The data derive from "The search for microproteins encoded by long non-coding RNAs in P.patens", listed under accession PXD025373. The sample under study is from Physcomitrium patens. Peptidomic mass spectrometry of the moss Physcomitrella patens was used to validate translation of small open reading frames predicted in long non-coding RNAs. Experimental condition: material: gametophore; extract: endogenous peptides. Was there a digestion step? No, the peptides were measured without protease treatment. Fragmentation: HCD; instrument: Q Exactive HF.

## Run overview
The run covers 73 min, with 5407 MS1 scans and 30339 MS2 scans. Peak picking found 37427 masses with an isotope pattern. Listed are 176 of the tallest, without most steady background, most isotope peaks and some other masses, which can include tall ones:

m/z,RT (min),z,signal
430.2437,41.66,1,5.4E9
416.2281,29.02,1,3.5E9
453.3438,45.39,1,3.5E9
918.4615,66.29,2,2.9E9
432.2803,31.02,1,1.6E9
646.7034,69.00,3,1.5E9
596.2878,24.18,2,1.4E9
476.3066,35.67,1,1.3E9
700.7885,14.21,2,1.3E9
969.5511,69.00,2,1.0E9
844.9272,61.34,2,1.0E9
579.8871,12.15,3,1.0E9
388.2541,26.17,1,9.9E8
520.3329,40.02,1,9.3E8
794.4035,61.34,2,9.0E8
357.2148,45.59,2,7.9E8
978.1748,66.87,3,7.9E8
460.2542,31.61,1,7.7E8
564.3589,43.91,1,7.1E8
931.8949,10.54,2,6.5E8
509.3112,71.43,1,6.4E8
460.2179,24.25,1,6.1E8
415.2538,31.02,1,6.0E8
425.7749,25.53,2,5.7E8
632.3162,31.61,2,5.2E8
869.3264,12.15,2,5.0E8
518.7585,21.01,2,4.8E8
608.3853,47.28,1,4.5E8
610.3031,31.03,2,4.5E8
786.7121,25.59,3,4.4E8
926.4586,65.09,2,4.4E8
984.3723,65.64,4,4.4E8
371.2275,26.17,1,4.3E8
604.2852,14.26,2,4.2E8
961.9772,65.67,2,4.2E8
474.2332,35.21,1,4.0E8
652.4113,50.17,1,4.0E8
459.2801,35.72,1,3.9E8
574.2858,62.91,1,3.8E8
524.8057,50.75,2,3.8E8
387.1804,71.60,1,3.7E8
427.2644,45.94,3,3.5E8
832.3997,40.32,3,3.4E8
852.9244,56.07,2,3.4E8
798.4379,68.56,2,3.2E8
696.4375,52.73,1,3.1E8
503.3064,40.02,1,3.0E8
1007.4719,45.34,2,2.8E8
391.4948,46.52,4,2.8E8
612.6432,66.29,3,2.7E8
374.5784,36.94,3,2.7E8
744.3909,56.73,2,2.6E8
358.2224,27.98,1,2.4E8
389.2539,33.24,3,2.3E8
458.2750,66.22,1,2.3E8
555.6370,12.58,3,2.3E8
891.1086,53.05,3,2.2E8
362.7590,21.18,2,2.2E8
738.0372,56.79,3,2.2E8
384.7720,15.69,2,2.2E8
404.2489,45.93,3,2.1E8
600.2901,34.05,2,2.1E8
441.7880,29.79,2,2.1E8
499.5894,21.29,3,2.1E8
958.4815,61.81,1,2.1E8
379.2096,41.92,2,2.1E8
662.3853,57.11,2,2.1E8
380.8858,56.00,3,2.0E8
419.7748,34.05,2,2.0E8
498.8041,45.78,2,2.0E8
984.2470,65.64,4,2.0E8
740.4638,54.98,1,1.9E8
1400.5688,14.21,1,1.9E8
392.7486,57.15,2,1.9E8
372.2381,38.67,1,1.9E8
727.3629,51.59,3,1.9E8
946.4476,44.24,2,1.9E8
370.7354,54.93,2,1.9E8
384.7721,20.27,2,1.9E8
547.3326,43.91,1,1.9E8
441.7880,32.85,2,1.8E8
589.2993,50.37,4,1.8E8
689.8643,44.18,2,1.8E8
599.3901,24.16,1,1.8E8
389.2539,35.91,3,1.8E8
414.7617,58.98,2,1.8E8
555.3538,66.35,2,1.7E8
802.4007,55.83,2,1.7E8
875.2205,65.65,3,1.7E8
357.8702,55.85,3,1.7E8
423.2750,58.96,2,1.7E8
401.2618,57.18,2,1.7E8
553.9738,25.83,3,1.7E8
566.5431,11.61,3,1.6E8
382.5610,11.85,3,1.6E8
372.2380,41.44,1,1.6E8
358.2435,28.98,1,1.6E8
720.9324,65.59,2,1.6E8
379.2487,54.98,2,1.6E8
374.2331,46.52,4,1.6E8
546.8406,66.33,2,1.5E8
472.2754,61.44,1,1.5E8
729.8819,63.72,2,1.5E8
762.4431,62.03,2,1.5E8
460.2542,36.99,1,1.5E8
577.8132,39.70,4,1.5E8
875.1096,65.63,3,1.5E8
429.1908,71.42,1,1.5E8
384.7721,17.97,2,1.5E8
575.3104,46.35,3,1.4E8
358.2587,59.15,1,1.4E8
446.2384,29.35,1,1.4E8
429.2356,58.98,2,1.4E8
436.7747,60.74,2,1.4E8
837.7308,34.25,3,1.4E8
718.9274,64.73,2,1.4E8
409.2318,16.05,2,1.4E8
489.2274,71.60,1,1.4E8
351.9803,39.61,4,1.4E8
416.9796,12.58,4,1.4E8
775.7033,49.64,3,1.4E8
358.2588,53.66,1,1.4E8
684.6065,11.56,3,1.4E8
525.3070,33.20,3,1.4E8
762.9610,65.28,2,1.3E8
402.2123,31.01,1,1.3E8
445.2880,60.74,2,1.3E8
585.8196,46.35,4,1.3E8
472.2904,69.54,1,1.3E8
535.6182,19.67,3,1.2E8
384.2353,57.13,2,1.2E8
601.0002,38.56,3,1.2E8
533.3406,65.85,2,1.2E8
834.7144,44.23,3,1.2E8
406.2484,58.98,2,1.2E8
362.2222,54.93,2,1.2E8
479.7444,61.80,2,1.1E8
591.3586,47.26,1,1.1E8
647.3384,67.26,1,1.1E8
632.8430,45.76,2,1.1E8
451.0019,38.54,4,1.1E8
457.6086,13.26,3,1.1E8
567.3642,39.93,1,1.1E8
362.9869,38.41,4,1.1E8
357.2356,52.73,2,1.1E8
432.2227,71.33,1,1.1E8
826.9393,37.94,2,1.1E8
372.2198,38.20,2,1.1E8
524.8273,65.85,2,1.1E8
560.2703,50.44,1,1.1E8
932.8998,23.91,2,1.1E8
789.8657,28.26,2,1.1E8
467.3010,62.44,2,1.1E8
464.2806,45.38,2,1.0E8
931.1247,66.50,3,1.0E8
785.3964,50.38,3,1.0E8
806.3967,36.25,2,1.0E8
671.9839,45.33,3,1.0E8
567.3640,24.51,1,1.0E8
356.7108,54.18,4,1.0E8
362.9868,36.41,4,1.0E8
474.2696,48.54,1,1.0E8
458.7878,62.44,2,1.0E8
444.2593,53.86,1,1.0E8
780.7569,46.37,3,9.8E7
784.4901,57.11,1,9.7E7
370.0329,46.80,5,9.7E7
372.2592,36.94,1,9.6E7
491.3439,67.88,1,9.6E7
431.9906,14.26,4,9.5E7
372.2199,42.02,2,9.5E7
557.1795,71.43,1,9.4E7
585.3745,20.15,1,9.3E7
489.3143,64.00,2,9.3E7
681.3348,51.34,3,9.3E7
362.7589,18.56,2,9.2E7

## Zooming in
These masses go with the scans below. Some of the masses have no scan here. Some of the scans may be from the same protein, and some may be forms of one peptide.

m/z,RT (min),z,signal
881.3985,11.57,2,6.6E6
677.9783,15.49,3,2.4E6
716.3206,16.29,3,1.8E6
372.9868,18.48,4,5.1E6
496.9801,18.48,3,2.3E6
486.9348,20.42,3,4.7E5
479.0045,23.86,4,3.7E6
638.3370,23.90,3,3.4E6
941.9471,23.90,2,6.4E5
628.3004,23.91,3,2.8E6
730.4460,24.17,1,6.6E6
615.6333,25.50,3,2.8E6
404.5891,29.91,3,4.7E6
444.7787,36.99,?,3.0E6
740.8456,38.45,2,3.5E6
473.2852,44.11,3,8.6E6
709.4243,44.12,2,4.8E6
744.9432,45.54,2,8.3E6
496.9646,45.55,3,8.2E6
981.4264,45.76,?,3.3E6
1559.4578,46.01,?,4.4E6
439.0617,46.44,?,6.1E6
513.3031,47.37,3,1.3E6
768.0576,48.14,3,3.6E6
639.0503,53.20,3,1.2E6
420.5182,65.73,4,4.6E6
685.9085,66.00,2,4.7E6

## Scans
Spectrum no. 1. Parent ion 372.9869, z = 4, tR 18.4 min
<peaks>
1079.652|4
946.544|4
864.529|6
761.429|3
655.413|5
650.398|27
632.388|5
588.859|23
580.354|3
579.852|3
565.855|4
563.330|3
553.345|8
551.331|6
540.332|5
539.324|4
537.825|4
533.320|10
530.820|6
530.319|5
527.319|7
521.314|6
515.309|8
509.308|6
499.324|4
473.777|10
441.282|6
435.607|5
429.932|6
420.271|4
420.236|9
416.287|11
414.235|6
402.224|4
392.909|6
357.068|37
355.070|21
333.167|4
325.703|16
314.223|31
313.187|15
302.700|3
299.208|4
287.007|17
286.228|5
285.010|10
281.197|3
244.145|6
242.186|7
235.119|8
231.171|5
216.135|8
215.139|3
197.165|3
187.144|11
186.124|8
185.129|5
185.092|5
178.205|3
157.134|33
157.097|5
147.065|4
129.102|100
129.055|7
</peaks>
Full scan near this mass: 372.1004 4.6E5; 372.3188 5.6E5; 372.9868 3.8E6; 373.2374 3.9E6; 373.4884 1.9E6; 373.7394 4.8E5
Labelled peaks: y(2) +LV (231.171); y(4) +GK (416.287); y(5) +H (553.345); y(6) +P (650.398); y(6)^2+ (325.703); y(8) +TI (864.529); y(10) +SK (1079.652); y(10)^2+ (540.332); y(11)^2+ +P (588.859); y(11)^3+ (392.909); y(12)^3+ +K (435.607); b(2) +AL (185.129); b(8)^2+ (420.271); y(11)-18^2+ (579.852); a(2) (157.134); internal GKL (299.208); internal KPS (313.187); internal PSKT (414.235); internal PHGK (420.236); internal KPSK (441.282); internal PSKTI (527.319); internal PHGKL (533.320); y(11)-18^2+ isotope (580.354)
Shortlist:
1) ALKPSKTIPHGKLV (confidence 99%)
From: Aldehyde oxidase (LOC112282929, A0A2K1KK97)

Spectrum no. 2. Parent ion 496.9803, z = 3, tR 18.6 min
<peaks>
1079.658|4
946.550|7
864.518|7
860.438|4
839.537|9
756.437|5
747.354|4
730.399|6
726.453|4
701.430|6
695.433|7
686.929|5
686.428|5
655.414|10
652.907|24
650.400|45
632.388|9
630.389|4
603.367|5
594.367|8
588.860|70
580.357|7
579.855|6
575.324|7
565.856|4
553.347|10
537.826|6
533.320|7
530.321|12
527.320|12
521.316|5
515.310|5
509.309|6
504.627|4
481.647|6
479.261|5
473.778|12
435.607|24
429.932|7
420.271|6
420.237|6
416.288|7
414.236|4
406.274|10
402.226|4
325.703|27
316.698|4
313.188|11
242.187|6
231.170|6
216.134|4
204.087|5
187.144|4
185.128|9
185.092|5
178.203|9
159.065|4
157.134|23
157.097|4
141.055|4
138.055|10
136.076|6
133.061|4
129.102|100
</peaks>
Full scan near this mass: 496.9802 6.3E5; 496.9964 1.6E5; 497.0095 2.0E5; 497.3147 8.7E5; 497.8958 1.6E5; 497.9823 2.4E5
Same neutral mass as scan 1, in a different charge state and at about the same time. Shared peaks include scan 1's y(2), y(4), y(5), y(6), y(6)^2+, y(10), y(11)^2+ and y(12)^3+.
Labelled peaks: y(2) +LV (231.170); y(4) +GK (416.288); y(5) +H (553.347); y(6) +P (650.400); y(6)^2+ (325.703); y(10) (1079.658); y(11)^2+ +P (588.860); y(12)^2+ +K (652.907); y(12)^3+ (435.607); b(2) +AL (185.128); b(7) (726.453); b(8) +I (839.537); b(8)^2+ (420.271); b(13)^2+ (686.428); y(11)-18^2+ (579.855); a(2) (157.134); internal KPS (313.188); internal PSKT (414.236); internal PHGK (420.237); internal PSKTI (527.320); internal PHGKL (533.320); y(11)-18^2+ isotope (580.357); b(13)^2+ isotope (686.929)
Shortlist:
1) ALKPSKTIPHGKLV (confidence 99%)
From: Aldehyde oxidase (LOC112282929, A0A2K1KK97)

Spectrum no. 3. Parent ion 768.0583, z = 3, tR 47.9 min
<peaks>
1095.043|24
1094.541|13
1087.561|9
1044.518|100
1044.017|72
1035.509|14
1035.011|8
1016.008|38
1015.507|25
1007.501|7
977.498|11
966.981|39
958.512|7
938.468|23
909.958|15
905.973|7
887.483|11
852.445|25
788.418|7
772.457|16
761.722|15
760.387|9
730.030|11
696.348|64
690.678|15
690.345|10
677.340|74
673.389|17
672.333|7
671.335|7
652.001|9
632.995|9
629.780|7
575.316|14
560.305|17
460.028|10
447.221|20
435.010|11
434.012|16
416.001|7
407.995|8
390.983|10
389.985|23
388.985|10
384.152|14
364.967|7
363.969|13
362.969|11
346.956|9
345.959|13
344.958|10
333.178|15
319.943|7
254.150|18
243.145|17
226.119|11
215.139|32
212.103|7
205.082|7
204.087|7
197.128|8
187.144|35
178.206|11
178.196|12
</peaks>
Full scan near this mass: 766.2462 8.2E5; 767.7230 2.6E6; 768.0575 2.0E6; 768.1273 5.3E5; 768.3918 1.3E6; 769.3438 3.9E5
Labelled peaks: y(8) (1015.507); y(17)^2+ (1016.008); y(18)^2+ +G (1044.518); y(19)^2+ +T (1095.043); b(2) +LT (215.139); y(17)-17^2+ (1007.501); y(18)-18^2+ (1035.509); b(2)-18 (197.128); b(3)-18 (254.150); a(2) (187.144)
Shortlist:
1) LTGNLFNKGDNLDLYLYISE (confidence 90%)
From: Uncharacterized protein (LOC112282966, A9SC51)
Another precursor seems to contribute: LTGPGGDGASTTAKEADVLLNKAD [z=3] - y(2) (205.082); y(3) (333.178); y(4) (447.221); y(5) (560.305); y(6) (673.389); y(7) (772.457); y(8) (887.483); y(10) (1087.561)

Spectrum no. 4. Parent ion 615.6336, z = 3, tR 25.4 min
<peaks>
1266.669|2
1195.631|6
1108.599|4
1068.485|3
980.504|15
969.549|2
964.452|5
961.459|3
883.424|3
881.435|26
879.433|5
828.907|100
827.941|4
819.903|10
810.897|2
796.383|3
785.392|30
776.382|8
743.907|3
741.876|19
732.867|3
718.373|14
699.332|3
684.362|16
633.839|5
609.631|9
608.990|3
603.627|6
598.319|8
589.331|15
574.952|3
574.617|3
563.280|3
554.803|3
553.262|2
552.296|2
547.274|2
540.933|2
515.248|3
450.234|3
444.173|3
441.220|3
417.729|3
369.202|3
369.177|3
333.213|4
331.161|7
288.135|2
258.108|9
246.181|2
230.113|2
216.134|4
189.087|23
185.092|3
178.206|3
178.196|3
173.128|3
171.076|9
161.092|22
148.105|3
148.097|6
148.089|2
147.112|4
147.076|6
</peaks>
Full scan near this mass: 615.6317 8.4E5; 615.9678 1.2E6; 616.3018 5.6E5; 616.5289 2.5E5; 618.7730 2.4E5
Labelled peaks: y(1) +K (147.112); y(2) +V (246.181); y(3) +S (333.213); y(6) +GAQ (589.331); y(7) +E (718.373); y(8) +Y (881.435); y(8)^2+ (441.220); y(9) +V (980.504); y(10) +K (1108.599); y(10)^2+ (554.803); y(11) +S (1195.631); y(11)^2+ (598.319); y(12) +A (1266.669); y(12)^2+ (633.839); y(13)^2+ +T (684.362); y(14)^2+ +D (741.876); y(15)^2+ +S (785.392); y(16)^2+ +S (828.907); y(17)^2+ +T (879.433); b(2) +ST (189.087); b(10) (964.452); y(14)-18^2+ (732.867); y(15)-18^2+ (776.382); y(16)-18^2+ (819.903); b(2)-18 (171.076); b(3)-18 (258.108); a(2) (161.092); precursor-18^3+ (609.631); internal SK (216.134)
Shortlist:
1) STSSDTASKVYEGAQSVK (confidence 99%)
From: Uncharacterized protein (LOC112282837, A0A2K1KLB8)
Another precursor seems to contribute: PAPPSPPTSEPSPSPSPSQ [z=3] - y(1) (147.076); y(3) (331.161); b(5) (450.234); y(5) (515.248); y(7) (699.332); b(10) (961.459)

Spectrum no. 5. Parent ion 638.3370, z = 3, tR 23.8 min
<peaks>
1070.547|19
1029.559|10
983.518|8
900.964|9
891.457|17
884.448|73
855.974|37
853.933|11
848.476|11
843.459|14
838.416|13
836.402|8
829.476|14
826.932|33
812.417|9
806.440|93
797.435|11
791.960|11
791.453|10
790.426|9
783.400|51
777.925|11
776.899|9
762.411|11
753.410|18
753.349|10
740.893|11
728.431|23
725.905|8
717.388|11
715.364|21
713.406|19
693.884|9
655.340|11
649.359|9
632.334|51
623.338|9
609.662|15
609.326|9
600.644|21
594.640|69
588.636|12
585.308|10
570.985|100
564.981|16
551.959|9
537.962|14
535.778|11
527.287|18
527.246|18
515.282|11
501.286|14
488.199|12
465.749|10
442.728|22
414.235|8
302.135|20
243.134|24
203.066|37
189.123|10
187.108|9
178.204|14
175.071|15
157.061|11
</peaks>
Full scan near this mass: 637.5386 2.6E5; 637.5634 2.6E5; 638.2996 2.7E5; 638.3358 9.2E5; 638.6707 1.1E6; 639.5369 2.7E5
Labelled peaks: y(4) (527.246); y(5) +K (655.340); y(7) +GA (783.400); y(8) +T (884.448); y(8)^2+ (442.728); y(9) +V (983.518); y(10) +S (1070.547); y(10)^2+ (535.778); y(12)^2+ +VK (649.359); y(13)^2+ +K (713.406); y(14)^2+ +E (777.925); y(15)^2+ +G (806.440); y(15)^3+ (537.962); y(16)^2+ +V (855.974); y(16)^3+ (570.985); y(17)^3+ +D (609.326); b(2) +SD (203.066); b(3) +V (302.135); b(5) +GE (488.199); b(7) +KV (715.364); b(8) +K (843.459); b(9)^2+ +S (465.749); b(10) +V (1029.559); b(10)^2+ (515.282); b(14)^2+ (693.884); b(15)^2+ +H (762.411); b(16)^2+ +E (826.932); b(17)^2+ +E (891.457); y(2)-18 (243.134); y(15)-18^2+ (797.435); b(12)-18^2+ (585.308); b(15)-18^2+ (753.410); a(2) (175.071); precursor-18^3+ (632.334); internal SV (187.108); internal VGEK (414.235); y(17)^3+ isotope (609.662)
Shortlist:
1) SDVGEKVKSVTGAKHEEL (confidence 99%)
From: Uncharacterized protein (LOC112282837, A0A2K1KLB8)

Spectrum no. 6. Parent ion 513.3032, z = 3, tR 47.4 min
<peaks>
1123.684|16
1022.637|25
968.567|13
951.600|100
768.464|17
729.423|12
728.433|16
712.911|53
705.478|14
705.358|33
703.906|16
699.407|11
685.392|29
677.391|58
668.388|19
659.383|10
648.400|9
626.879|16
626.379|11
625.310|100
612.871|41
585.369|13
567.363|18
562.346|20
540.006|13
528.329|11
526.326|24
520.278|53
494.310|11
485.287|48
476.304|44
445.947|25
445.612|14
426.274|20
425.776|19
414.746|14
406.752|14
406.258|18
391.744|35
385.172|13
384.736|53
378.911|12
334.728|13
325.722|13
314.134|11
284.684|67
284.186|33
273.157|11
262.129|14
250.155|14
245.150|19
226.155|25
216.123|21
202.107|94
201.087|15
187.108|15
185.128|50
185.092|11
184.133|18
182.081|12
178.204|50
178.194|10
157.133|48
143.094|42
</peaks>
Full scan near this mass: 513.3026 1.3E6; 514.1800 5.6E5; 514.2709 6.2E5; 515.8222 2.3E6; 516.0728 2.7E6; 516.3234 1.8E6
Labelled peaks: y(8) (951.600); y(8)^2+ (476.304); y(9) +A (1022.637); y(10) +T (1123.684); y(10)^2+ (562.346); y(11)^2+ +T (612.871); y(12)^2+ +E (677.391); y(13)^2+ +A (712.911); b(2) +IA (185.128); b(13)^2+ (703.906); y(12)-18^2+ (668.388); a(2) (157.133); internal PLRPLK (705.478)
Shortlist:
1) IAETTAPLRPLKDL (confidence 99%)
From: RRM domain-containing protein (LOC112287837, A0A7I4A2A4)

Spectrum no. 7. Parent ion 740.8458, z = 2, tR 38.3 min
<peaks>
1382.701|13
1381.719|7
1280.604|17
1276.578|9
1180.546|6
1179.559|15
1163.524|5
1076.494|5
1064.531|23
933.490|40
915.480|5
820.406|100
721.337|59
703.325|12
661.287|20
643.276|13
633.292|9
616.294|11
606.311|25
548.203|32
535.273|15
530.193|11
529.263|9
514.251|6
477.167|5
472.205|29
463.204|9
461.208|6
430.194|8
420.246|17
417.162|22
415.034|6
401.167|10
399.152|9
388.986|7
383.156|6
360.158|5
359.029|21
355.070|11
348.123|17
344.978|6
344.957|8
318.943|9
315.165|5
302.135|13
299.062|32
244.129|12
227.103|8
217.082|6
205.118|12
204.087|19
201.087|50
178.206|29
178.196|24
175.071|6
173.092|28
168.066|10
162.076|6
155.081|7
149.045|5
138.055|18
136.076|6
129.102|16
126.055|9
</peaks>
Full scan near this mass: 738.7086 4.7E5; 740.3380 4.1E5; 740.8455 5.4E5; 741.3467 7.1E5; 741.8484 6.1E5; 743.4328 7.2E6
Labelled peaks: y(2) +SV (205.118); y(4) +KS (420.246); y(5) +D (535.273); y(6) +A (606.311); y(7) +D (721.337); y(8) +V (820.406); y(9) +I (933.490); y(10) +M (1064.531); y(11) +D (1179.559); y(12) +T (1280.604); b(2) +AE (201.087); b(3) +T (302.135); b(4) +D (417.162); b(5) +M (548.203); b(6) +I (661.287); b(12) (1276.578); y(7)-18 (703.325); y(9)-18 (915.480); b(4)-18 (399.152); b(5)-18 (530.193); b(6)-18 (643.276); a(2) (173.092); a(6) (633.292); internal SS (175.071); internal TD (217.082); internal DK (244.129); internal ADK (315.165); internal TDM (348.123); internal DMI (360.158); internal VDAD (401.167); internal DADK (430.194); internal TDMI (461.208); internal ETDM (477.167)
Shortlist:
1) AETDMIVDADKSSV (confidence 99%)
From: UspA domain-containing protein (LOC112278649, A0A2K1L0G9)

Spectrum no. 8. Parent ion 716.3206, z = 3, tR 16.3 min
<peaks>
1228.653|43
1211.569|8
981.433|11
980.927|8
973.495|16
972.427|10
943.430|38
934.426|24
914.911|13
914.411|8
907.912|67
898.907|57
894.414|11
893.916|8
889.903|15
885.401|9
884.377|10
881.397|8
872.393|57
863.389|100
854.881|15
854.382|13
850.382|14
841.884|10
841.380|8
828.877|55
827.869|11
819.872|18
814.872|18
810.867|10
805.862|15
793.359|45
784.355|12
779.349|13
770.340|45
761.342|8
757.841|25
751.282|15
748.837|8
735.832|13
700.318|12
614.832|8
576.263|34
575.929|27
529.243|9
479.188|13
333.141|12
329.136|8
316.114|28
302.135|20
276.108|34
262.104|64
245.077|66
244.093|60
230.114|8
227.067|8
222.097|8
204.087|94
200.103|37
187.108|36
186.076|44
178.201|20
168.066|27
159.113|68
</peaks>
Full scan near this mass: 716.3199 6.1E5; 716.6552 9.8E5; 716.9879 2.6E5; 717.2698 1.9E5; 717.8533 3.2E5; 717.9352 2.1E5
Labelled peaks: y(2) +QD (262.104); y(3) +A (333.141); y(20)^2+ (980.927); b(2) +SV (187.108); b(3) +D (302.135); b(9) (884.377); b(15)^2+ (757.841); b(16)^2+ +A (793.359); b(17)^2+ +A (828.877); b(18)^2+ +S (872.393); b(19)^2+ +A (907.912); b(20)^2+ +A (943.430); y(2)-18 (244.093); y(2)-17 (245.077); y(3)-17 (316.114); y(19)-18^2+ (914.411); b(15)-18^2+ (748.837); b(16)-18^2+ (784.355); b(17)-18^2+ (819.872); b(18)-18^2+ (863.389); b(19)-18^2+ (898.907); b(20)-18^2+ (934.426); a(2) (159.113); internal AQ (200.103); internal AAS (230.114); y(19)-18^2+ isotope (914.911); y(20)^2+ isotope (981.433)
Shortlist:
1) SVDSTADHAKQSTADAASAAQD (confidence 90%)
From: Uncharacterized protein (LOC112282837, A0A2K1KLB8)

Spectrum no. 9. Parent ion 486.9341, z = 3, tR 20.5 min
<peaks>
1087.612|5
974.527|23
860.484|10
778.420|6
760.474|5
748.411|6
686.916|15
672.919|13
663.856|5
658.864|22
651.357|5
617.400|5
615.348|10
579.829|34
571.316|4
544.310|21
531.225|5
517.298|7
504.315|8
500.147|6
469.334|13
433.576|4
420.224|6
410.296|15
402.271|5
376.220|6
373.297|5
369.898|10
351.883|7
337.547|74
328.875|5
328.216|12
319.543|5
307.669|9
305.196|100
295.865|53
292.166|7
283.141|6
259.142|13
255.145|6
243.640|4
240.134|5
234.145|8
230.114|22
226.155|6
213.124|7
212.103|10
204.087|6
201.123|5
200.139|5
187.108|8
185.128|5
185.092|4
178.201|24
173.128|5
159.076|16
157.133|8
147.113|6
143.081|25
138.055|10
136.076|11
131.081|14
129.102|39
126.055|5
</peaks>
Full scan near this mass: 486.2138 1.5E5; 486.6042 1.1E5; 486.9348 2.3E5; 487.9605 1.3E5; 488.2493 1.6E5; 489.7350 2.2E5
Labelled peaks: y(1) +K (147.113); y(2) +S (234.145); y(4) +AA (376.220); y(5) +K (504.315); y(6) +I (617.400); y(8) +DQ (860.484); y(9) +N (974.527); y(10) +I (1087.612); y(10)^2+ (544.310); y(11)^2+ +A (579.829); y(12)^2+ +A (615.348); y(13)^2+ +S (658.864); b(2) +AA (143.081); b(3) +S (230.114); y(1)-18 (129.102); y(11)-17^2+ (571.316); b(3)-18 (212.103); b(4)-18 (283.141)
Shortlist:
1) AASAAINDQIKAASK (confidence 99%)
From: Uncharacterized protein (LOC112282837, A0A2K1KLB8)

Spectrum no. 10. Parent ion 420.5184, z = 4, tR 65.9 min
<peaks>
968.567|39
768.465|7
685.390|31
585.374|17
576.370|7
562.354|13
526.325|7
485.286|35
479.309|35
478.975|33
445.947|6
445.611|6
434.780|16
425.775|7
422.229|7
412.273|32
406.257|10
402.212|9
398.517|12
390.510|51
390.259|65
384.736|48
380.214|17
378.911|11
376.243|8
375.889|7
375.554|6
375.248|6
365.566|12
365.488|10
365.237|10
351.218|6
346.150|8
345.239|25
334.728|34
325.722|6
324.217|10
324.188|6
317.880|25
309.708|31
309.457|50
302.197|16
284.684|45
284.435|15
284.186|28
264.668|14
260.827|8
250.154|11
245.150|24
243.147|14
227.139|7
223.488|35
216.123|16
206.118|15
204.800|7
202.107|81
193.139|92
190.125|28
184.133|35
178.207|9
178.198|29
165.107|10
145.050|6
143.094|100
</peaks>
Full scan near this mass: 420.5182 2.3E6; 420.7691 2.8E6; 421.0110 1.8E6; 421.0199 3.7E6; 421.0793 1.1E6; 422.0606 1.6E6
Labelled peaks: nothing assigned
Shortlist: not identified

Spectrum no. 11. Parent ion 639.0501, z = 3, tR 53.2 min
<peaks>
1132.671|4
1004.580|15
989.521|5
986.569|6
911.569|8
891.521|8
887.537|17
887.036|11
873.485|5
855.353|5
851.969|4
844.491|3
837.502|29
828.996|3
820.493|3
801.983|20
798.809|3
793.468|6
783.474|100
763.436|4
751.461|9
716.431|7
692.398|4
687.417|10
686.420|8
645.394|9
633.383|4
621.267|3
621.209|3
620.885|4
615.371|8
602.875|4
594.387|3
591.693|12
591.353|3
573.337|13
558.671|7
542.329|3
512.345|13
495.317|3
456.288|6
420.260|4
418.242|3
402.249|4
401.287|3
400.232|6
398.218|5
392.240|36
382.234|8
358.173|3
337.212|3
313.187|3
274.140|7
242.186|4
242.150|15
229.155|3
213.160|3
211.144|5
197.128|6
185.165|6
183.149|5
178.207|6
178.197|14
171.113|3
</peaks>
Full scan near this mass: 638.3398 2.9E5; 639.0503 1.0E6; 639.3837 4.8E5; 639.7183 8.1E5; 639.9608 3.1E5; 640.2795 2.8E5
Labelled peaks: y(3) +RIL (401.287); y(5) +GD (573.337); y(6) +L (686.420); y(7) +P (783.474); y(7)^2+ (392.240); y(8) +K (911.569); y(8)^2+ (456.288); y(12)^2+ (687.417); y(13)^2+ +K (751.461); y(14)^2+ +T (801.983); y(15)^2+ +A (837.502); y(15)^3+ (558.671); y(16)^2+ +V (887.036); y(16)^3+ (591.693); b(3) +AAV (242.150); b(4) +A (313.187); b(6) +TK (542.329); b(10) (1004.580); b(11) +K (1132.671); b(12)^2+ +P (615.371); y(14)-17^2+ (793.468); y(15)-17^2+ (828.996); b(9)-18 (873.485); b(10)-18 (986.569); internal AV (171.113); internal PL-28 (183.149); internal PL (211.144); internal LK (242.186); y(16)^2+ isotope (887.537)
Shortlist:
1) AAVATKFTTLKPLGDRIL (confidence 99%)
From: 20 kDa chaperonin, chloroplastic (LOC112272809, A9U501)

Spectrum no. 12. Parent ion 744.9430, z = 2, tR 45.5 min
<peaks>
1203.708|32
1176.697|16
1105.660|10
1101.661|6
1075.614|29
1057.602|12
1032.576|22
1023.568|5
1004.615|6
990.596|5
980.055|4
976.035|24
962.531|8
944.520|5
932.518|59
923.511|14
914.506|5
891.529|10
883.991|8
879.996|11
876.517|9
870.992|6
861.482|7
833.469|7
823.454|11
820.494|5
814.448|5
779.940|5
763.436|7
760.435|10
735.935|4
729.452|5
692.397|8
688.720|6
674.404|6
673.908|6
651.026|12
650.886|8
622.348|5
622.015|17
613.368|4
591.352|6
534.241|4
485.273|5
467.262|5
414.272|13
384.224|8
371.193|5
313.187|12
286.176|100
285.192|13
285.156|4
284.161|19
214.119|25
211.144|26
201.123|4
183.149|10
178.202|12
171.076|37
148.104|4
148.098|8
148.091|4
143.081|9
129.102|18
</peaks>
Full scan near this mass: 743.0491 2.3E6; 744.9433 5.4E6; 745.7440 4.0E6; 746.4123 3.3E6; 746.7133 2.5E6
Labelled peaks: y(3) +PLG (286.176); y(4) +K (414.272); y(7) +TTL (729.452); y(8) +F (876.517); y(9) +K (1004.615); y(10) +T (1105.660); y(11) +A (1176.697); y(13)^2+ +AV (673.908); b(2) +AA (143.081); b(3) +A (214.119); b(4) +V (313.187); b(5) +A (384.224); b(6) +T (485.273); b(7) +K (613.368); b(8) +F (760.435); b(9) +T (861.482); b(10) +T (962.531); b(11) +L (1075.614); b(12) +K (1203.708); b(13)^2+ +P (650.886); b(6)-18 (467.262); b(10)-18 (944.520); b(11)-18 (1057.602); a(4) (285.192); precursor-18^2+ (735.935); internal PL-28 (183.149); internal PL (211.144); y(13)^2+ isotope (674.404)
Shortlist:
1) AAAVATKFTTLKPLG (confidence 99%)
From: 20 kDa chaperonin, chloroplastic (LOC112272809, A9U501)

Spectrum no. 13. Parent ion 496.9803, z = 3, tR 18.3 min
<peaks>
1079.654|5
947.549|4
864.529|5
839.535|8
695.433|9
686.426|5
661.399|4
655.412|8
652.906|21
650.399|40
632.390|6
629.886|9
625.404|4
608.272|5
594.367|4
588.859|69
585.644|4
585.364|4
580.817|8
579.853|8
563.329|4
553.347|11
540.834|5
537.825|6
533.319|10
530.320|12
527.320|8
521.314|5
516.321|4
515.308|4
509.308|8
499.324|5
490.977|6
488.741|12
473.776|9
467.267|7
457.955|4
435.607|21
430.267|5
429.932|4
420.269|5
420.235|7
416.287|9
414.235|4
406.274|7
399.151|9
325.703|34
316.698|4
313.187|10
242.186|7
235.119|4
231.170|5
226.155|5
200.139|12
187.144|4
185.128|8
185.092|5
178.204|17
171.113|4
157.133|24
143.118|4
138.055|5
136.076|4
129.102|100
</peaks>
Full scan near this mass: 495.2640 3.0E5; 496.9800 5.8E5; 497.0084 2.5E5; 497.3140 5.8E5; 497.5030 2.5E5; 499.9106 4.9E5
Same precursor as scan 2 and at about the same time. The peaks in common include scan 2's y(4), y(5), y(6), y(6)^2+, y(10), y(11)^2+, y(12)^2+ and y(12)^3+.
Labelled peaks: y(2) +LV (231.170); y(4) +GK (416.287); y(5) +H (553.347); y(6) +P (650.399); y(6)^2+ (325.703); y(8) +TI (864.529); y(10) +SK (1079.654); y(11)^2+ +P (588.859); y(12)^2+ +K (652.906); y(12)^3+ (435.607); b(2) +AL (185.128); b(6) (625.404); b(8) +TI (839.535); b(8)^2+ (420.269); b(12)^2+ (629.886); b(13)^2+ +L (686.426); y(11)-18^2+ (579.853); a(2) (157.133); precursor-18^3+ (490.977); internal PS (185.092); internal KP (226.155); internal PH (235.119); internal LK (242.186); internal KPS (313.187); internal PSKT (414.235); internal PHGK (420.235); internal SKTI (430.267); internal PSKTI (527.320); internal PHGKL (533.319)
Shortlist:
1) ALKPSKTIPHGKLV (confidence 99%)
From: Aldehyde oxidase (LOC112282929, A0A2K1KK97)

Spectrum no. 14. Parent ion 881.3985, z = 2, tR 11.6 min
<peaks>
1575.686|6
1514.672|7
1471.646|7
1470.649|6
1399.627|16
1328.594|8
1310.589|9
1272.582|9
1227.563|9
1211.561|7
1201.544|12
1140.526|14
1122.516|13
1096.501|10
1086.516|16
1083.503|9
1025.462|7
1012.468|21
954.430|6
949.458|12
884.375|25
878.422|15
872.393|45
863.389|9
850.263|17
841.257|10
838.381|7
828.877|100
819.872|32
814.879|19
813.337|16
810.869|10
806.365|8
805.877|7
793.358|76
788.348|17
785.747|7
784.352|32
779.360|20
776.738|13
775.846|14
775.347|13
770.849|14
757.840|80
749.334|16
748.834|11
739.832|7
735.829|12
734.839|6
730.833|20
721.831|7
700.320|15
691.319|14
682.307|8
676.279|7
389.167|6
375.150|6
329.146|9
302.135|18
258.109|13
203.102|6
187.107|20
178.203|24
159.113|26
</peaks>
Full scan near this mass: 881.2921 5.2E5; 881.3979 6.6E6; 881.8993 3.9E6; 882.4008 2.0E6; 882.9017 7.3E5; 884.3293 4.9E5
Compared with scan 8, the neutral mass is about 385.16 Da lighter. The peaks in common include scan 8's b(2), b(3), b(9), b(15)^2+, b(16)^2+ and b(17)^2+. Shifted by that mass, divided by the ion's charge: scan 8's y(20)^2+ to 788.348 (y(16)^2+ here).
Labelled peaks: y(9) (878.422); y(10) +A (949.458); y(11) +H (1086.516); y(12) +D (1201.544); y(13) +A (1272.582); y(15)^2+ +ST (730.833); y(16) +D (1575.686); y(16)^2+ (788.348); b(2) +SV (187.107); b(3) +D (302.135); b(4) +S (389.167); b(7) +TAD (676.279); b(8) +H (813.337); b(9) +A (884.375); b(10) +K (1012.468); b(11) +Q (1140.526); b(12) +S (1227.563); b(14)^2+ +TA (700.320); b(15) +D (1514.672); b(15)^2+ (757.840); b(16)^2+ +A (793.358); b(17)^2+ +A (828.877); y(15)-18^2+ (721.831); b(11)-18 (1122.516); b(13)-18 (1310.589); b(14)-18^2+ (691.319); b(15)-18^2+ (748.834); b(16)-18^2+ (784.352); b(17)-18^2+ (819.872); a(2) (159.113); precursor-18^2+ (872.393); internal ADA (258.109); internal ADAA (329.146); internal DSTA (375.150); b(15)-18^2+ isotope (749.334)
Shortlist:
1) SVDSTADHAKQSTADAAS (confidence 99%)
From: Uncharacterized protein (LOC112282837, A0A2K1KLB8)

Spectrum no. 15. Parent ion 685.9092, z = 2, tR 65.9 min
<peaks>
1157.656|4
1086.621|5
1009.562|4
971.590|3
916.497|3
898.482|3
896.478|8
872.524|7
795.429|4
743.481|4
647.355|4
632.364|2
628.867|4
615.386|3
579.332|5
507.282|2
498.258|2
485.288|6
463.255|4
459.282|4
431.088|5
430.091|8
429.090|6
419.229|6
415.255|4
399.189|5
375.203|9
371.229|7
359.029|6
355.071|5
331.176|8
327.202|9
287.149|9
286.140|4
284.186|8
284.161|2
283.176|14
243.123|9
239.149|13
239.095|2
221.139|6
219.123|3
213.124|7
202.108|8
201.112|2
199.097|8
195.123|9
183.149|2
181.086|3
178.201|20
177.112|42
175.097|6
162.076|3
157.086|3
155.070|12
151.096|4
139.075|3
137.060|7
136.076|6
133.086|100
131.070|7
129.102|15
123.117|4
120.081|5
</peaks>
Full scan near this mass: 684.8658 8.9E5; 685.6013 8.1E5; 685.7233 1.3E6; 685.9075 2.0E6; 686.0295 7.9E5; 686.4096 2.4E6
Labelled peaks: nothing assigned
Shortlist: none found

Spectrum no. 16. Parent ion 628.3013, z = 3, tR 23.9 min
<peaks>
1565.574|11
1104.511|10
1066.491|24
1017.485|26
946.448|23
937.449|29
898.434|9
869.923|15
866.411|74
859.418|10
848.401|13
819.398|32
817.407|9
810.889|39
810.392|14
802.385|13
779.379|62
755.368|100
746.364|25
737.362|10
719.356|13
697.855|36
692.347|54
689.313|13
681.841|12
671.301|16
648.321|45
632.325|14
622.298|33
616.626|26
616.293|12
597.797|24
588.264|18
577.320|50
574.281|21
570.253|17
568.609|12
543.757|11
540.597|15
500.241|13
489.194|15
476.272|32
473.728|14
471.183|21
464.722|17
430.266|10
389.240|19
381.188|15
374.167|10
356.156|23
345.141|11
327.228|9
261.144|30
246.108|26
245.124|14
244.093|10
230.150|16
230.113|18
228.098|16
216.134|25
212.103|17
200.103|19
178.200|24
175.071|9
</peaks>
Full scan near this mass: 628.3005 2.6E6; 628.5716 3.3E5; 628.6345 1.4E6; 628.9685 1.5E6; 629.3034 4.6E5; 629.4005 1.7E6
Labelled peaks: y(2) +LE (261.144); y(3) +K (389.240); y(4) +S (476.272); y(5) +T (577.320); y(6) +D (692.347); y(7) +S (779.379); y(8) +S (866.411); y(9) +A (937.449); y(10) +E (1066.491); y(11)^2+ +K (597.797); y(12)^2+ +T (648.321); y(13)^2+ +V (697.855); y(14)^2+ +D (755.368); y(15)^2+ +Q (819.398); y(16)^2+ +T (869.923); y(17)^2+ +G (898.434); b(3) +SGT (246.108); b(4) +Q (374.167); b(5) +D (489.194); b(6) +V (588.264); b(7) +T (689.313); b(8) +K (817.407); b(9) +E (946.448); b(9)^2+ (473.728); b(10) +A (1017.485); b(11) +S (1104.511); y(7)-18^2+ (381.188); y(8)-18 (848.401); y(14)-18^2+ (746.364); y(15)-18^2+ (810.392); y(15)-17^2+ (810.889); b(3)-18 (228.098); b(4)-18 (356.156); b(5)-18 (471.183); b(6)-18 (570.253); b(7)-18 (671.301); b(9)-18^2+ (464.722); b(10)-18^2+ (500.241); b(11)-18^2+ (543.757); b(17)-18^2+ (859.418); precursor-18^3+ (622.298); internal SS (175.071); internal TQ-18 (212.103); internal SK (216.134); internal TQ (230.113); internal TK (230.150); internal QD (244.093); internal TQD (345.141); internal TSKL (430.266)
Shortlist:
1) SGTQDVTKEASSDTSKLE (confidence 99%)
From: RRM domain-containing protein (LOC112287837, A0A7I4A2A4)

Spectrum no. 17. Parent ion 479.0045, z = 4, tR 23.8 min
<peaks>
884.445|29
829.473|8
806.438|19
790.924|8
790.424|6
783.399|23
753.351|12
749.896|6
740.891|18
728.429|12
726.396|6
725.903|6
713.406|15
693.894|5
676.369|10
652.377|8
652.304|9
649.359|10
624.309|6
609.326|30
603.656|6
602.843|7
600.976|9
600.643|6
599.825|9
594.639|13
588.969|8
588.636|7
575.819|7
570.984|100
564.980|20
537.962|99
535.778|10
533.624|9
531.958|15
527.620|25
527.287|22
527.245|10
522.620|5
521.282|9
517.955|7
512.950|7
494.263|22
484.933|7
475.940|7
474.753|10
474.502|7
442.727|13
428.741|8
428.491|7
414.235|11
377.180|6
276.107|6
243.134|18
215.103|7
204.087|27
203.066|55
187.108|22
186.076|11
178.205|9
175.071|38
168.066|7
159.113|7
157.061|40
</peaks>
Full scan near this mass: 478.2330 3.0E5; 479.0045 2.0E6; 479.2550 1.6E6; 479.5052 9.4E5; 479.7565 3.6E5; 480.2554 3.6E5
The same neutral mass as scan 5, in a different charge state and at about the same time. Shared peaks include scan 5's y(8)^2+, y(10)^2+, y(12)^2+, y(13)^2+, y(15)^2+, y(15)^3+, y(16)^3+ and y(17)^3+.
Labelled peaks: y(4) (527.245); y(7) +GAK (783.399); y(8) +T (884.445); y(8)^2+ (442.727); y(10)^2+ +SV (535.778); y(11)^2+ +K (599.825); y(12)^2+ +V (649.359); y(13)^2+ +K (713.406); y(13)^3+ (475.940); y(15)^2+ +GE (806.438); y(15)^3+ (537.962); y(16)^3+ +V (570.984); y(16)^4+ (428.491); y(17)^3+ +D (609.326); b(2) +SD (203.066); b(17)^3+ (594.639); y(2)-18 (243.134); a(2) (175.071); precursor-18^4+ (474.502); precursor-17^4+ (474.753); internal SV-28 (159.113); internal SV (187.108); internal DV (215.103); internal VGEK (414.235); y(16)^4+ isotope (428.741)
Shortlist:
1) SDVGEKVKSVTGAKHEEL (confidence 99%)
From: Uncharacterized protein (LOC112282837, A0A2K1KLB8)

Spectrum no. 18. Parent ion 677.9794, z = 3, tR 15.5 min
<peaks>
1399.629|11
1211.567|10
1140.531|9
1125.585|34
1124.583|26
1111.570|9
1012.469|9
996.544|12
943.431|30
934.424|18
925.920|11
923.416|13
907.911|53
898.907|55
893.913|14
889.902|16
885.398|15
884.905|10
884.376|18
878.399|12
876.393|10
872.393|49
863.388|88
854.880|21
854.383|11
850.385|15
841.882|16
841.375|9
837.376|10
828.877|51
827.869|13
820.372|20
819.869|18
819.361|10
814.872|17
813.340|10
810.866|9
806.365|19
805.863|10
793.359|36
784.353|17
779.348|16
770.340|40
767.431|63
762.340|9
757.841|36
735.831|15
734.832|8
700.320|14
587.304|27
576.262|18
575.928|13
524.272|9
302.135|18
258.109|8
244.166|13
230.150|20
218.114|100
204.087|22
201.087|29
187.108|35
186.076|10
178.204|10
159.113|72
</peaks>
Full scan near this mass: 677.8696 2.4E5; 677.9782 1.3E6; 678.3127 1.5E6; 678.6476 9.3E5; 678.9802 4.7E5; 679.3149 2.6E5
Compared with scan 8, this peptide measures about 115.02 Da lighter. Recurring here: that scan's b(3), b(9), b(15)^2+, b(16)^2+, b(17)^2+, b(18)^2+, b(19)^2+ and b(20)^2+. Moved by the same mass, divided by the ion's charge: that scan's y(3) to 218.114 (y(2) here), y(20)^2+ to 923.416 (y(19)^2+ here).
Labelled peaks: y(2) +AQ (218.114); y(19)^2+ (923.416); b(2) +SV (187.108); b(3) +D (302.135); b(8) (813.340); b(9) +A (884.376); b(10) +K (1012.469); b(11) +Q (1140.531); b(14)^2+ +STA (700.320); b(15)^2+ +D (757.841); b(16)^2+ +A (793.359); b(17)^2+ +A (828.877); b(18)^2+ +S (872.393); b(19)^2+ +A (907.911); b(20)^2+ +A (943.431); y(2)-17 (201.087); b(16)-18^2+ (784.353); b(17)-18^2+ (819.869); b(17)-17^2+ (820.372); b(18)-18^2+ (863.388); b(19)-18^2+ (898.907); b(20)-18^2+ (934.424); a(2) (159.113); internal ADA (258.109)
Shortlist:
1) SVDSTADHAKQSTADAASAAQ (confidence 99%)
From: Uncharacterized protein (LOC112282837, A0A2K1KLB8)

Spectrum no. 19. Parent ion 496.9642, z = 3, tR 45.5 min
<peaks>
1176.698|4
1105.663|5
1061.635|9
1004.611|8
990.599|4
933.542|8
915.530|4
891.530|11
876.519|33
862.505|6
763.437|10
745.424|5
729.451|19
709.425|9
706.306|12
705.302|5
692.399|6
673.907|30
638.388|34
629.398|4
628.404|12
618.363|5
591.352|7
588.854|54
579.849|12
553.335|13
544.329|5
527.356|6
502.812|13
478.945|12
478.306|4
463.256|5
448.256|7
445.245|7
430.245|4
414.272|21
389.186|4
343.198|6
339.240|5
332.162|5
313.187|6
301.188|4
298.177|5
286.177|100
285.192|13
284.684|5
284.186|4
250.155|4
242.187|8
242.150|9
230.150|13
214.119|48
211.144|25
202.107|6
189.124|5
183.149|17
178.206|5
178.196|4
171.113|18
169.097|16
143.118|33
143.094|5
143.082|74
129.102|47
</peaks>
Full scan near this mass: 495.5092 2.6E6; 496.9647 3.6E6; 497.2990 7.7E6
Same neutral mass as scan 12, at another charge and at about the same time. The peaks in common include that scan's y(3), y(4), y(7), y(8), y(9), y(10), y(11) and y(13)^2+.
Labelled peaks: y(2) +LG (189.124); y(3) +P (286.177); y(4) +K (414.272); y(5) +L (527.356); y(6) +T (628.404); y(7) +T (729.451); y(8) +F (876.519); y(9) +K (1004.611); y(9)^2+ (502.812); y(10) +T (1105.663); y(10)^2+ (553.335); y(11) +A (1176.698); y(11)^2+ (588.854); y(12)^2+ +V (638.388); y(13)^2+ +A (673.907); y(14)^2+ +A (709.425); b(2) +AA (143.082); b(3) +A (214.119); b(4) +V (313.187); y(2)-18 (171.113); y(10)-18^2+ (544.329); y(11)-18^2+ (579.849); a(4) (285.192); internal PL-28 (183.149); internal PL (211.144); internal TK (230.150); internal AAV (242.150); internal LK (242.187); internal ATK (301.188); internal LKP (339.240); internal AVAT (343.198); internal ATKF (448.256); internal FTTL (463.256)
Shortlist:
1) AAAVATKFTTLKPLG (confidence 99%)
From: 20 kDa chaperonin, chloroplastic (LOC112272809, A9U501)

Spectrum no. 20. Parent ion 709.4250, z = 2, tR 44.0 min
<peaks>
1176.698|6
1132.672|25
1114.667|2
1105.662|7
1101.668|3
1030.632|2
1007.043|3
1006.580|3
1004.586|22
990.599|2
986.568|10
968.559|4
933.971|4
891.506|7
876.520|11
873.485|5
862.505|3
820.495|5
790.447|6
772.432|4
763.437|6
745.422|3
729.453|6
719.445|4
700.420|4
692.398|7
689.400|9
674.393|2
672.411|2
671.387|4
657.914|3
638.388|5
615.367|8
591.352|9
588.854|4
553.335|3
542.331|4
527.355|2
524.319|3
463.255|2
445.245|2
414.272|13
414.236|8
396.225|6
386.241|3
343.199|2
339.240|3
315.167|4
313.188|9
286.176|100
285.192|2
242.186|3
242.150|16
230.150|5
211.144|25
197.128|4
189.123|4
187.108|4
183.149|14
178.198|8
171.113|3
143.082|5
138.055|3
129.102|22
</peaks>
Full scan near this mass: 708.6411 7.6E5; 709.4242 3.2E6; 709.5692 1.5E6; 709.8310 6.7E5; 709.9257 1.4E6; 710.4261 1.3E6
Against scan 19, the neutral mass is about 71.04 Da lighter. The peaks in common include scan 19's y(5), y(7), y(8), y(10), y(10)^2+, y(11), y(11)^2+ and y(12)^2+. Shifted by that mass: scan 19's b(4) to 242.150 (b(3) here).
Labelled peaks: y(2) +LG (189.123); y(3) +P (286.176); y(4) +K (414.272); y(5) +L (527.355); y(7) +TT (729.453); y(8) +F (876.520); y(10) +TK (1105.662); y(10)^2+ (553.335); y(11) +A (1176.698); y(11)^2+ (588.854); y(12)^2+ +V (638.388); b(2) +AA (143.082); b(3) +V (242.150); b(4) +A (313.188); b(5) +T (414.236); b(6) +K (542.331); b(7) +F (689.400); b(8) +T (790.447); b(10) +TL (1004.586); b(11) +K (1132.672); b(12)^2+ +P (615.367); y(2)-18 (171.113); b(5)-18 (396.225); b(6)-18 (524.319); b(7)-18 (671.387); b(8)-18 (772.432); b(9)-18 (873.485); b(10)-18 (986.568); b(11)-18 (1114.667); a(4) (285.192); a(5) (386.241); precursor-18^2+ (700.420); internal PL-28 (183.149); internal PL (211.144); internal TK (230.150); internal LK (242.186); internal LKP (339.240); internal AVAT (343.199); internal FTTL (463.255)
Shortlist:
1) AAVATKFTTLKPLG (confidence 99%)
From: 20 kDa chaperonin, chloroplastic (LOC112272809, A9U501)

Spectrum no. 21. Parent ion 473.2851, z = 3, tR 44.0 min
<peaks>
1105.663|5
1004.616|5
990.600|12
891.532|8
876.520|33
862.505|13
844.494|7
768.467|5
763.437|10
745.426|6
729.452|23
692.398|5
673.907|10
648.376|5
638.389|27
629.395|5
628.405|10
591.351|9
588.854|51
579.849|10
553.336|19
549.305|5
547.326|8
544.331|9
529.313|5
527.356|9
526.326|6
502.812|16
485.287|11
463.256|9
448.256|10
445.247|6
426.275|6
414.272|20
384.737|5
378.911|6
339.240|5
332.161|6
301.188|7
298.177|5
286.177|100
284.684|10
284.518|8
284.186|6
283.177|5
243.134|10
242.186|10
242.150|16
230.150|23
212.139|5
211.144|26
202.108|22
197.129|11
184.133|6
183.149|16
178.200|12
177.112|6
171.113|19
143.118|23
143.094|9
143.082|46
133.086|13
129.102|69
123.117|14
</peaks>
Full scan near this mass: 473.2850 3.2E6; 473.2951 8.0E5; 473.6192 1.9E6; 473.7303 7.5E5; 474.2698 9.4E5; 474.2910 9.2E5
The same neutral mass as scan 20, at another charge and at about the same time. Recurring here: scan 20's y(4), y(5), y(7), y(8), y(10), y(10)^2+, y(11)^2+ and y(12)^2+.
Labelled peaks: y(3) +PLG (286.177); y(4) +K (414.272); y(5) +L (527.356); y(6) +T (628.405); y(7) +T (729.452); y(8) +F (876.520); y(9) +K (1004.616); y(9)^2+ (502.812); y(10) +T (1105.663); y(10)^2+ (553.336); y(11)^2+ +A (588.854); y(12)^2+ +V (638.389); y(13)^2+ +A (673.907); b(2) +AA (143.082); b(3) +V (242.150); y(2)-18 (171.113); y(10)-18^2+ (544.331); y(11)-18^2+ (579.849); internal PL-28 (183.149); internal PL (211.144); internal TK-18 (212.139); internal TK (230.150); internal LK (242.186); internal ATK-18 (283.177); internal ATK (301.188); internal LKP (339.240); internal ATKF (448.256); internal FTTL (463.256)
Shortlist:
1) AAVATKFTTLKPLG (confidence 99%)
From: 20 kDa chaperonin, chloroplastic (LOC112272809, A9U501)

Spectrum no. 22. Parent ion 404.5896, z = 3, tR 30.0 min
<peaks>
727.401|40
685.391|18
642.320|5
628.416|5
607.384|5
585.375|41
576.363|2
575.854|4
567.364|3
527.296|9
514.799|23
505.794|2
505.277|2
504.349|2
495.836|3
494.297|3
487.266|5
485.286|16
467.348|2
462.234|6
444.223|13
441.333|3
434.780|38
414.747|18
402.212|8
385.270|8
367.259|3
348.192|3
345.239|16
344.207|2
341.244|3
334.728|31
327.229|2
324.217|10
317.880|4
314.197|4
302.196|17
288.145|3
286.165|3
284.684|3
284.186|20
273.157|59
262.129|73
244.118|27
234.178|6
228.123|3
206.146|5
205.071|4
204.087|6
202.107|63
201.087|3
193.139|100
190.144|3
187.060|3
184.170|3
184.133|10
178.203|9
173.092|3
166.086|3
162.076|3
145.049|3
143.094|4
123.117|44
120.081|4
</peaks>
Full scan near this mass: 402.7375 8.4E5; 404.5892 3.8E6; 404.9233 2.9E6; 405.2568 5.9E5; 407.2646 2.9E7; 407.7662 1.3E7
Labelled peaks: nothing assigned
Shortlist: unknown

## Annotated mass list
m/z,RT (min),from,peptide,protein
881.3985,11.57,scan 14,SVDSTADHAKQSTADAAS,Uncharacterized protein (A0A2K1KLB8)
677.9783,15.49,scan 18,SVDSTADHAKQSTADAASAAQ,Uncharacterized protein (A0A2K1KLB8)
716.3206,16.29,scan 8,SVDSTADHAKQSTADAASAAQD,Uncharacterized protein (A0A2K1KLB8)
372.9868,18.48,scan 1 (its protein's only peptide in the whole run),ALKPSKTIPHGKLV,Aldehyde oxidase (A0A2K1KK97) (rests on one peptide)
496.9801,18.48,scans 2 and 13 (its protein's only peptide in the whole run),ALKPSKTIPHGKLV,Aldehyde oxidase (A0A2K1KK97) (rests on one peptide)
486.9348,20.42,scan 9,AASAAINDQIKAASK,Uncharacterized protein (A0A2K1KLB8)
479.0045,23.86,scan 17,SDVGEKVKSVTGAKHEEL,Uncharacterized protein (A0A2K1KLB8)
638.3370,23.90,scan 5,SDVGEKVKSVTGAKHEEL,Uncharacterized protein (A0A2K1KLB8)
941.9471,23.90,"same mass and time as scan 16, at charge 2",SGTQDVTKEASSDTSKLE,RRM domain-containing protein (A0A7I4A2A4)
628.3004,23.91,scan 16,SGTQDVTKEASSDTSKLE,RRM domain-containing protein (A0A7I4A2A4)
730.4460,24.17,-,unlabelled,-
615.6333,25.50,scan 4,STSSDTASKVYEGAQSVK,Uncharacterized protein (A0A2K1KLB8)
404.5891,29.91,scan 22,unlabelled,-
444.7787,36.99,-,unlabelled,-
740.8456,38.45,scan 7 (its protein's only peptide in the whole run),AETDMIVDADKSSV,UspA domain-containing protein (A0A2K1L0G9) (rests on one peptide)
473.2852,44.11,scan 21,AAVATKFTTLKPLG,"20 kDa chaperonin, chloroplastic (A9U501)"
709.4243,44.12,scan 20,AAVATKFTTLKPLG,"20 kDa chaperonin, chloroplastic (A9U501)"
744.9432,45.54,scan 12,AAAVATKFTTLKPLG,"20 kDa chaperonin, chloroplastic (A9U501)"
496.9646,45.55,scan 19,AAAVATKFTTLKPLG,"20 kDa chaperonin, chloroplastic (A9U501)"
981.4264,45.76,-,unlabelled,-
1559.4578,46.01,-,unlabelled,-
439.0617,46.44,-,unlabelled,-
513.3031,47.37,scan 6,IAETTAPLRPLKDL,RRM domain-containing protein (A0A7I4A2A4)
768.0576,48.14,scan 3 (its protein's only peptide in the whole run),LTGNLFNKGDNLDLYLYISE,Uncharacterized protein (A9SC51) (rests on one peptide)
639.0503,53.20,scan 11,AAVATKFTTLKPLGDRIL,"20 kDa chaperonin, chloroplastic (A9U501)"
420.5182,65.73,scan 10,unlabelled,-
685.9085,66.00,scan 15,unlabelled,-

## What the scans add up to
- Scans 4, 5, 8, 9, 14, 17 and 18: 6 peptides of Uncharacterized protein (LOC112282837, A0A2K1KLB8). These scans cover residues 29-50, 152-169, 211-225 and 228-245 of its 245 residues.
- Scans 6 and 16: 2 peptides of RRM domain-containing protein (LOC112287837, A0A7I4A2A4). These scans cover residues 299-316 and 537-550 of its 558 residues.
- Scans 11, 12, 19, 20 and 21: 3 peptides of 20 kDa chaperonin, chloroplastic (LOC112272809, A9U501). These scans cover residues 54-72 of its 255 residues.